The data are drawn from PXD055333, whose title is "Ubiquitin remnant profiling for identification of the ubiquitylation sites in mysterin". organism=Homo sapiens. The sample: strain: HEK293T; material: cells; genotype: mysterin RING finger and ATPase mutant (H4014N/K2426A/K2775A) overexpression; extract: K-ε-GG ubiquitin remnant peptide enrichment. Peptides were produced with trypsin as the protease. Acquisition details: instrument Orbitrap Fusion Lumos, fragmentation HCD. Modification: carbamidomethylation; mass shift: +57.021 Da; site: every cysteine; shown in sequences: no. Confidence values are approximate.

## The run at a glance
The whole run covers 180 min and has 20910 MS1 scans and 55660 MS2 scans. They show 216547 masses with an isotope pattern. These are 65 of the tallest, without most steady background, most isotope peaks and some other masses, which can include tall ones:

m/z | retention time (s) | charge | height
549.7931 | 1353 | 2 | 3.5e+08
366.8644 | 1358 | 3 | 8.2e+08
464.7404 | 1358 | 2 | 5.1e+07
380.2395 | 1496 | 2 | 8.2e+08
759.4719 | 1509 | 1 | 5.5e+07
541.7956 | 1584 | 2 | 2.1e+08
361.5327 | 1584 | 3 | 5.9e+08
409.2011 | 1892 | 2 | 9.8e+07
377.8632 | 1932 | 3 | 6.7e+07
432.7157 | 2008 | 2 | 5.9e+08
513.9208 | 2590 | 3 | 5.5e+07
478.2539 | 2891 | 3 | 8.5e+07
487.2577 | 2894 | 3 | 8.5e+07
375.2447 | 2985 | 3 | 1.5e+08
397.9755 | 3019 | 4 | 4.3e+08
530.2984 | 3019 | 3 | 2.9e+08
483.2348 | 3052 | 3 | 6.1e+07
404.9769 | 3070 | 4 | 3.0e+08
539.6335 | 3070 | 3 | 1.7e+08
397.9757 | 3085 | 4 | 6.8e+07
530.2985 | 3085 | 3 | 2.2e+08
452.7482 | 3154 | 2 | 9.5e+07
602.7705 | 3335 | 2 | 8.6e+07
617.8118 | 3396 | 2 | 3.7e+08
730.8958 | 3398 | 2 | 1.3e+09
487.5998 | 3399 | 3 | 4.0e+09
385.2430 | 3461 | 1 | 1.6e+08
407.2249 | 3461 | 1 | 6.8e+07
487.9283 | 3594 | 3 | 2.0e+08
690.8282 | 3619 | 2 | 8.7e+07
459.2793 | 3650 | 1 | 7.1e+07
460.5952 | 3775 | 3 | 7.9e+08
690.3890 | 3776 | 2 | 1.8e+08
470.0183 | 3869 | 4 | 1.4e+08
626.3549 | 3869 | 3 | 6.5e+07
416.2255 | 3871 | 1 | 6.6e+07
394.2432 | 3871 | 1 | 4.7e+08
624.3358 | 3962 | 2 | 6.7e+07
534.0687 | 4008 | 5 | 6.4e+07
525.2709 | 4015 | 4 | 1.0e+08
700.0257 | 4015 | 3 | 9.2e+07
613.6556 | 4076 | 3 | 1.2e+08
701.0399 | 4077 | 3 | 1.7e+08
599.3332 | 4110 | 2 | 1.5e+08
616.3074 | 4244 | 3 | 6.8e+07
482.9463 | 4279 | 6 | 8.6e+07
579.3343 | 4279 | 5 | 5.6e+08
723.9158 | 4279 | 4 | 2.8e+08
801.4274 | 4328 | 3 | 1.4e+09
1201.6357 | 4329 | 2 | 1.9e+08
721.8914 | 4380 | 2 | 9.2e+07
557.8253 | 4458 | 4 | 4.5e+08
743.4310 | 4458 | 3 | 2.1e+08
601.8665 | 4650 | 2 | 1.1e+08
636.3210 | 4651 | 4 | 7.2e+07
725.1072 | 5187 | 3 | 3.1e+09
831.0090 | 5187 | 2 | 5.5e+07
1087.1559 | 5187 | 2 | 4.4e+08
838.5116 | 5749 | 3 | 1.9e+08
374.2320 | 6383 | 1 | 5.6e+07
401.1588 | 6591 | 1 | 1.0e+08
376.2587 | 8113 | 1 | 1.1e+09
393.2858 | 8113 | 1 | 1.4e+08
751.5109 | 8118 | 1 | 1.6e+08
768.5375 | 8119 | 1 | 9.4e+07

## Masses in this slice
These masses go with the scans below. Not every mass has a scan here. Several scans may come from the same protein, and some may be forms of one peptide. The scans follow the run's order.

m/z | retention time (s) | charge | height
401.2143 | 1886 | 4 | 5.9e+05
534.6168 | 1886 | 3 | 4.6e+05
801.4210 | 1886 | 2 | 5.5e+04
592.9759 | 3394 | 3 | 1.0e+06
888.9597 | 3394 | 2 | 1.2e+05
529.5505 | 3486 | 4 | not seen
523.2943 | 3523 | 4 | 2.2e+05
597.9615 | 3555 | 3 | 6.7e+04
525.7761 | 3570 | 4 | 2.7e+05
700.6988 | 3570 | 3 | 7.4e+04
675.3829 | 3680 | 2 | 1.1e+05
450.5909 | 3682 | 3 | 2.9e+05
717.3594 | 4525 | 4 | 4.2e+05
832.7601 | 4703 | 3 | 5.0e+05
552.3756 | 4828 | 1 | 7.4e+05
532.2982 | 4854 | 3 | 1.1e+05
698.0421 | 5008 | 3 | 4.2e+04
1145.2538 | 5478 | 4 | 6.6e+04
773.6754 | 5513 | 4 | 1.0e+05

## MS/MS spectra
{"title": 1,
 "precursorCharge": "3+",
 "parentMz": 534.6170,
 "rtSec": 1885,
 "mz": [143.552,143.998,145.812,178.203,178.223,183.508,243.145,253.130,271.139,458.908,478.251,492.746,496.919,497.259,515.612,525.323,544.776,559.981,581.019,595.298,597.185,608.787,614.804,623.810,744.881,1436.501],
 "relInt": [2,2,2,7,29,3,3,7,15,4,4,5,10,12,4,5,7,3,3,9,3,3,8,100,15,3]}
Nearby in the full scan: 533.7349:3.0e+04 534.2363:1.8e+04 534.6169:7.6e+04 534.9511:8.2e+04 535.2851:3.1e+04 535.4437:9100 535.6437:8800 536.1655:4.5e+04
Annotated peaks: 544.776 is y10++, 595.298 is y11++, 623.810 is y12++, 744.881 is y13++, 496.919 is y13+++, 492.746 is y9-NH3++, 614.804 is y12-H2O++
Plausible peptides: {"LK(gg)GTSPSSSSRPQR": "90%"}
Protein: Nuclear pore complex protein Nup93 (NUP93, Q8N1F7)

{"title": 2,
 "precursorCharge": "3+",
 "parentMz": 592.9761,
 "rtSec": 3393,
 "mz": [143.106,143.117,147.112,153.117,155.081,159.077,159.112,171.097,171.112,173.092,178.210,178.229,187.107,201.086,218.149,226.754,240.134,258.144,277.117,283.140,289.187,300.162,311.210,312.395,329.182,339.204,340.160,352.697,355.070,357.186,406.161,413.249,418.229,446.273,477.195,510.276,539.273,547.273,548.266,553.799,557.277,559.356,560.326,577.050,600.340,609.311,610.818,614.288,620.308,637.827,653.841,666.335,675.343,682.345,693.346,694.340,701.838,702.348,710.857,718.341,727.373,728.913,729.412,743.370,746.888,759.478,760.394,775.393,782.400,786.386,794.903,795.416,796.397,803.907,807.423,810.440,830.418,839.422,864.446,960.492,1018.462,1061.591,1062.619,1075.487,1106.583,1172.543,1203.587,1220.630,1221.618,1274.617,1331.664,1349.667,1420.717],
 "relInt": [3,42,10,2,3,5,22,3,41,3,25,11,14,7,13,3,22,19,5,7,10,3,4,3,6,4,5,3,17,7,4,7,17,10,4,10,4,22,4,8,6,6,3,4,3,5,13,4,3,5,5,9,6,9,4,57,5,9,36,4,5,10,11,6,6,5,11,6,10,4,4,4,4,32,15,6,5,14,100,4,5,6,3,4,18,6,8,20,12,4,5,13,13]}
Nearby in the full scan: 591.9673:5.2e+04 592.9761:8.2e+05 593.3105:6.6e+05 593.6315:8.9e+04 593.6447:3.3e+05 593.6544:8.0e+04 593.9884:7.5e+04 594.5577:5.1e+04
Annotated peaks: 147.112 is y1, 218.149 is y2, 289.187 is y3, 418.229 is y4, 547.273 is y5, 694.340 is y6, 807.423 is y7, 864.446 is y8, 1106.583 is y9, 553.799 is y9++, 1220.630 is y10, 610.818 is y10++, 1349.667 is y11, 675.343 is y11++, 1420.717 is y12, 710.857 is y12++, 760.394 is y13++, 803.907 is y14++, 839.422 is y15++, 171.112 is b2, 258.144 is b3, 1203.587 is y10-NH3, 1331.664 is y11-H2O, 666.335 is y11-H2O++, 702.348 is y12-NH3++, 794.903 is y14-H2O++, 830.418 is y15-H2O++, 240.134 is b3-H2O, 339.204 is b4-H2O, 143.117 is a2, 159.077 is int. AS, 159.112 is int. SV-CO, 173.092 is int. AE-CO, 187.107 is int. SV, 201.086 is int. AE, 277.117 is int. FE, 329.182 is int. ASVA, 357.186 is int. NK(gg), 406.161 is int. FEE, 413.249 is int. K(gg)GL, 477.195 is int. FEEA
Plausible peptides: {"VASVAENK(gg)GLFEEAAK": "99%"}
Protein: Nuclear pore complex protein Nup93 (NUP93, Q8N1F7)

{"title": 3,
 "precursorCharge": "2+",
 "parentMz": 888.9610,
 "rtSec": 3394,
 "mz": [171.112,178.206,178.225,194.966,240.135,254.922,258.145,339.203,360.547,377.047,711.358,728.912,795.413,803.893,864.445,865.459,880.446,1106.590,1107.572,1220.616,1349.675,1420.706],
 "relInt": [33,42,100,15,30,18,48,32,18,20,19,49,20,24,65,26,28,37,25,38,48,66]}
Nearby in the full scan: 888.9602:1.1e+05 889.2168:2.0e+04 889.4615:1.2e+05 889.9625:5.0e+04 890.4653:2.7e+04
The same neutral mass as scan 2, in a different charge state and at about the same time. Recurring here: that scan's b2, b3, y8, y9, y10, y11, y12 and y14++.
Annotated peaks: 864.445 is y8, 1106.590 is y9, 1220.616 is y10, 1349.675 is y11, 1420.706 is y12, 803.893 is y14++, 171.112 is b2, 258.145 is b3, 240.135 is b3-H2O, 339.203 is b4-H2O, 880.446 is parent-NH3++
Plausible peptides: {"VASVAENK(gg)GLFEEAAK": "90%"}
Protein: Nuclear pore complex protein Nup93 (NUP93, Q8N1F7)

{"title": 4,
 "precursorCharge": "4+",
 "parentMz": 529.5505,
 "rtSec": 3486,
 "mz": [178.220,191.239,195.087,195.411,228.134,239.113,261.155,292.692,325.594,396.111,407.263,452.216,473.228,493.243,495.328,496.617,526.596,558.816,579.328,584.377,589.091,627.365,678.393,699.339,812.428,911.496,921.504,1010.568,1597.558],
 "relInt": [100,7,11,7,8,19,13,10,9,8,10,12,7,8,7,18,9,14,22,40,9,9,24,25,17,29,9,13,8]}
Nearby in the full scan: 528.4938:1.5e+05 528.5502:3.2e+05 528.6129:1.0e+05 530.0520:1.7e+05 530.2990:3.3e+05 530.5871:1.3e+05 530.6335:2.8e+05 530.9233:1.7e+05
Annotated peaks: 261.155 is y2, 584.377 is y5, 292.692 is y5++, 407.263 is y7++, 558.816 is y10++, 495.328 is b5
Plausible peptides: {"KPGVIDK(gg)FTSDTKPIINK": "80%", "K(gg)PGVIDKFTSDTKPIINK": "10%"}
The doubt is over which residue is modified.
Protein: Nuclear pore complex protein Nup93 (NUP93, Q8N1F7)

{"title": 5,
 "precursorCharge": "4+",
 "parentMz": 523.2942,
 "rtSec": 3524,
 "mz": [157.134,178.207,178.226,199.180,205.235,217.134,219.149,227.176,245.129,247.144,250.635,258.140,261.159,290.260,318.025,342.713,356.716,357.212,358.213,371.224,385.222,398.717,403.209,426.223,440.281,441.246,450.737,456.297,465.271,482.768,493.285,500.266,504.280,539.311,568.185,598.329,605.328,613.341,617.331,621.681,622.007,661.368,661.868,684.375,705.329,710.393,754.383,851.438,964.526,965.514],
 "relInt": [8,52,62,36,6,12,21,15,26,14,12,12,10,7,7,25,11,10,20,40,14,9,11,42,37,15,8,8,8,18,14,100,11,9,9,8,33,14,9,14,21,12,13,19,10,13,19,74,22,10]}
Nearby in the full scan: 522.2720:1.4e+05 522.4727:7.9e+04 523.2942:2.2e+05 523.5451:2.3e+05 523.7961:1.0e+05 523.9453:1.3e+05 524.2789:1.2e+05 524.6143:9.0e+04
Annotated peaks: 617.331 is y5, 754.383 is y6, 851.438 is y7, 426.223 is y7++, 964.526 is y8, 482.768 is y8++, 539.311 is y9++, 661.368 is y11++, 441.246 is y11+++, 622.007 is y14+++, 227.176 is b2, 385.222 is b5++, 199.180 is a2, 358.213 is int. PFI, 705.329 is int. PHQQVD, 661.868 is y11++ isotope
Plausible peptides: {"LLHK(gg)YPFILPHQQVDK": "90%"}
Protein: Malignant T-cell-amplified sequence 1 (MCTS1, Q9ULC4) (or a close relative)

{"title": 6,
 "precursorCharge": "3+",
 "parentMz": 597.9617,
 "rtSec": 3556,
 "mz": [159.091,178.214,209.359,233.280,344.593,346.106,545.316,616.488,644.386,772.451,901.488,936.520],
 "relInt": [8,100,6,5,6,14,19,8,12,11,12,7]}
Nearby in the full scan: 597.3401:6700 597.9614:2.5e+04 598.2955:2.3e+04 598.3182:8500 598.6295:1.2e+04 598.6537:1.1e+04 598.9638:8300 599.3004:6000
Annotated peaks: 545.316 is y3, 644.386 is y4, 772.451 is y5, 901.488 is y6, 346.106 is b3-H2O, 159.091 is imm. W
Plausible peptides: {"ESM(ox)LVEWEQVK(gg)QR": "90%"}
Protein: Nuclear pore complex protein Nup93 (NUP93, Q8N1F7)

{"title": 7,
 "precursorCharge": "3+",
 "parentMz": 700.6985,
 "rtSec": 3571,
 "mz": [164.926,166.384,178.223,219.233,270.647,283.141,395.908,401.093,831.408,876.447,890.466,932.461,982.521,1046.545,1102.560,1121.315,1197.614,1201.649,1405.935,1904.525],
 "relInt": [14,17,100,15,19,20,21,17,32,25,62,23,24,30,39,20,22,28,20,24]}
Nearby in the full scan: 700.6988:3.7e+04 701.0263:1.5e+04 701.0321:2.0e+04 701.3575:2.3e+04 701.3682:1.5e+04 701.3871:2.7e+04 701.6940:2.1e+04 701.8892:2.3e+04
Annotated peaks: 270.647 is y4++, 831.408 is y6, 932.461 is y7, 1102.560 is y9
Plausible peptides: {"K(gg)FICHVVGITYQHIDR": "90%"}
Protein: Eukaryotic translation initiation factor 3 subunit K (EIF3K, Q9UBQ5)

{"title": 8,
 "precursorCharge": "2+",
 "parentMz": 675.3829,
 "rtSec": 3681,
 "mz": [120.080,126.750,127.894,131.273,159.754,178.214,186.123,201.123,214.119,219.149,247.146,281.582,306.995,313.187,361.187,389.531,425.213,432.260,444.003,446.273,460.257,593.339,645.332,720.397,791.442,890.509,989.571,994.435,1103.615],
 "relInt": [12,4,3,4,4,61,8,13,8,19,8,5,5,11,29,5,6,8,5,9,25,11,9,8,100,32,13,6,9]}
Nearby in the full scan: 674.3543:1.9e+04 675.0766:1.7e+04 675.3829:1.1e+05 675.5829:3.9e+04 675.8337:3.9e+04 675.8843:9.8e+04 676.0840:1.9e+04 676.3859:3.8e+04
Annotated peaks: 446.273 is y3, 593.339 is y4, 791.442 is y6, 890.509 is y7, 989.571 is y8, 1103.615 is y9, 247.146 is b2, 361.187 is b3, 460.257 is b4, 219.149 is a2, 432.260 is a4, 186.123 is int. VN-CO, 214.119 is int. VN, 313.187 is int. VNV, 645.332 is int. PTFGK(gg), 120.080 is imm. F
Plausible peptides: {"FVNVVPTFGK(gg)K": "95%"}
Protein: Ubiquitin-like FUBI-ribosomal protein eS30 fusion protein (FAU, P62861)

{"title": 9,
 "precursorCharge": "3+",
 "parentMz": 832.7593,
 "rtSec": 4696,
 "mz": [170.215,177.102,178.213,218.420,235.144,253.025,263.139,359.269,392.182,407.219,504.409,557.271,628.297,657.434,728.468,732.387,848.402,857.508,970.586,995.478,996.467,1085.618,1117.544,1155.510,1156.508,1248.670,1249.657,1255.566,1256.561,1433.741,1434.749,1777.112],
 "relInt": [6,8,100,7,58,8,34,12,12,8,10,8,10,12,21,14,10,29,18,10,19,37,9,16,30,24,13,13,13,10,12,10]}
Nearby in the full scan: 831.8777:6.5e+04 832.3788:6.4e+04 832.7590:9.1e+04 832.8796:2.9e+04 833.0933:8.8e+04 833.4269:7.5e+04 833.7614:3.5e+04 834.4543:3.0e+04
Annotated peaks: 359.269 is y3, 657.434 is y6, 728.468 is y7, 857.508 is y8, 970.586 is y9, 1085.618 is y10, 1248.670 is y11, 1433.741 is y13, 263.139 is b2, 392.182 is b3, 235.144 is a2, 557.271 is int. AK(gg)EN, 1434.749 is y13 isotope
Plausible peptides: {"YVETQAK(gg)ENAYDLEANLAVLK": "99%"}
Protein: Eukaryotic translation initiation factor 3 subunit K (EIF3K, Q9UBQ5)

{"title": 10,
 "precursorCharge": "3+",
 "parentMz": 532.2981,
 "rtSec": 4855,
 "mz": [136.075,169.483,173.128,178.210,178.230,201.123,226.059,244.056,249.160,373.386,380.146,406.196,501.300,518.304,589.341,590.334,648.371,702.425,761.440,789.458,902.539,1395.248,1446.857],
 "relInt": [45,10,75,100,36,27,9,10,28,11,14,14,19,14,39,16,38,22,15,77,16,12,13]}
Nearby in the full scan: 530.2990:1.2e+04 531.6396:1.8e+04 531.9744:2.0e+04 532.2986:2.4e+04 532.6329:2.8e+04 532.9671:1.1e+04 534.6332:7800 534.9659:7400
Annotated peaks: 518.304 is y3, 589.341 is y4, 702.425 is y5, 789.458 is y6, 902.539 is y7, 201.123 is b2, 173.128 is a2, 380.146 is int. TDY, 136.075 is imm. Y
Plausible peptides: {"SLLTDYISLAK(gg)TR": "99%"}
Protein: Fanconi anemia group A protein (FANCA, O15360)

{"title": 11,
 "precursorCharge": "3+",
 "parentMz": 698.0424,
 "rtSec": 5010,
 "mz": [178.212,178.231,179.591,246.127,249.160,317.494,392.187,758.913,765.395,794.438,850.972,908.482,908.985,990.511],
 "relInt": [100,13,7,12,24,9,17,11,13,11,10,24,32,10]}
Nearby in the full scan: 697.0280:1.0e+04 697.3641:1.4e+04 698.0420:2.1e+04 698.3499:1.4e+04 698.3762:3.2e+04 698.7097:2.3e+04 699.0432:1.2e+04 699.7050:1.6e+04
Annotated peaks: 758.913 is y12++, 908.482 is y15++, 392.187 is b3, 794.438 is b13++, 850.972 is b14++, 249.160 is a2, 908.985 is y15++ isotope
Plausible peptides: {"LYDLAK(gg)NADKVLELMNK": "60%", "LYDLAKNADK(gg)VLELMNK": "25%"}
The doubt is over which residue is modified.
Protein: Nuclear pore complex protein Nup93 (NUP93, Q8N1F7)

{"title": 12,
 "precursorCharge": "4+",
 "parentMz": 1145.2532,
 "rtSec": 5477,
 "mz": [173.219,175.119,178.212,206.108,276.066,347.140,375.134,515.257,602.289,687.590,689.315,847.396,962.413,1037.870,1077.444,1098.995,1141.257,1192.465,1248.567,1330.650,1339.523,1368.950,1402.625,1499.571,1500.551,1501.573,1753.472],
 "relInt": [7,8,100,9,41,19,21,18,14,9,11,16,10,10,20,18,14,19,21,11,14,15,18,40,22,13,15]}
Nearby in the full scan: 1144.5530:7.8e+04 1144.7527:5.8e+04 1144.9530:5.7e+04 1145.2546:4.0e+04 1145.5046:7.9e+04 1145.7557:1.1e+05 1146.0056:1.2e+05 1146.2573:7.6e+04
Annotated peaks: 175.119 is y1, 515.257 is y4, 602.289 is y5, 689.315 is y6, 847.396 is y8, 962.413 is y9, 1077.444 is y10, 1192.465 is y11, 1339.523 is y12, 1499.571 is y13, 276.066 is b2, 375.134 is b3, 347.140 is a3
Plausible peptides: {"CDVTDNQSEVADKTEDYLWLK(gg)LNQVCFDDDGTSSPQDR": "45%", "CDVTDNQSEVADK(gg)TEDYLWLKLNQVCFDDDGTSSPQDR": "45%"}
The doubt is over which residue is modified.
Protein: Nuclear pore complex protein Nup93 (NUP93, Q8N1F7)

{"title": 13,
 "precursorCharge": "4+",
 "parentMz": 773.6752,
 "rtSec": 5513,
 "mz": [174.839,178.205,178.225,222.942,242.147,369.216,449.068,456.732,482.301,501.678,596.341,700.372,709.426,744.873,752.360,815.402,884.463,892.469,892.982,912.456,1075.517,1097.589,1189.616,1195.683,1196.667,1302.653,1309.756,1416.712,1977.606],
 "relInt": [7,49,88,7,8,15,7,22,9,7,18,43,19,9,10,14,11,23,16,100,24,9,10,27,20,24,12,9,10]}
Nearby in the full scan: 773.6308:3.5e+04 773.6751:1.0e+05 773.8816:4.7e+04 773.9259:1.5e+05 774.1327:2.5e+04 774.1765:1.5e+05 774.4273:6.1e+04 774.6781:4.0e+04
Annotated peaks: 700.372 is y5, 815.402 is y6, 912.456 is y7, 456.732 is y7++, 1075.517 is y8, 1302.653 is y10, 892.469 is y15++, 1195.683 is b10, 1196.667 is b21++, 369.216 is int. PVTA, 482.301 is int. PVTAI, 596.341 is int. PVTAIN
Plausible peptides: {"GILQLDK(gg)VDVIPVTAINLYPDGPEK(gg)R": "35%"}
Protein: Glycoprotein integral membrane protein 1 (GINM1, Q9NU53), if the peptide is right

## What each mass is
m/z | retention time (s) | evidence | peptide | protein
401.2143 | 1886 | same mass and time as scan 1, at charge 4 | LK(gg)GTSPSSSSRPQR | NUP93
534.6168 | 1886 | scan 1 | LK(gg)GTSPSSSSRPQR | NUP93
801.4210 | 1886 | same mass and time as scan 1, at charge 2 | LK(gg)GTSPSSSSRPQR | NUP93
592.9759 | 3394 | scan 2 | VASVAENK(gg)GLFEEAAK | NUP93
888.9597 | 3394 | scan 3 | VASVAENK(gg)GLFEEAAK | NUP93
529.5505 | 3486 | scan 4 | KPGVIDK(gg)FTSDTKPIINK (site uncertain) | NUP93
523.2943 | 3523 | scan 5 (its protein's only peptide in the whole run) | LLHK(gg)YPFILPHQQVDK | MCTS1 (or a close relative) (rests on one peptide)
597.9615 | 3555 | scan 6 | ESM(ox)LVEWEQVK(gg)QR | NUP93
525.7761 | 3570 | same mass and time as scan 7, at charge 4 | K(gg)FICHVVGITYQHIDR | EIF3K
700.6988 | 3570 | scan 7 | K(gg)FICHVVGITYQHIDR | EIF3K
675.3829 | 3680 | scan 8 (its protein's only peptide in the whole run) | FVNVVPTFGK(gg)K | FAU (rests on one peptide)
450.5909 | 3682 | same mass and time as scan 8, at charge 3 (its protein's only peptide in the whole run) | FVNVVPTFGK(gg)K | FAU (rests on one peptide)
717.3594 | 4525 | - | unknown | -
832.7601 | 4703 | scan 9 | YVETQAK(gg)ENAYDLEANLAVLK | EIF3K
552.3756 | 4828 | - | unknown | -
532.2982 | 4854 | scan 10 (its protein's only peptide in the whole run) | SLLTDYISLAK(gg)TR | FANCA (rests on one peptide)
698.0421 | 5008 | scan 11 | LYDLAK(gg)NADKVLELMNK (site uncertain) | NUP93
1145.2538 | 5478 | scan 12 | CDVTDNQSEVADKTEDYLWLK(gg)LNQVCFDDDGTSSPQDR (site uncertain) | NUP93
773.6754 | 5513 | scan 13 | GILQLDK(gg)VDVIPVTAINLYPDGPEK(gg)R (only a guess) | GINM1, if the peptide is right

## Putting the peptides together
- Scans 1, 2, 3, 4, 6, 11 and 12: 6 peptides of Nuclear pore complex protein Nup93 (NUP93, Q8N1F7). These scans cover residues 131-143, 397-434, 594-644 and 763-776 of its 819 residues.
- Scans 7 and 9: 2 peptides of Eukaryotic translation initiation factor 3 subunit K (EIF3K, Q9UBQ5). These scans cover residues 32-52 and 140-155 of its 218 residues.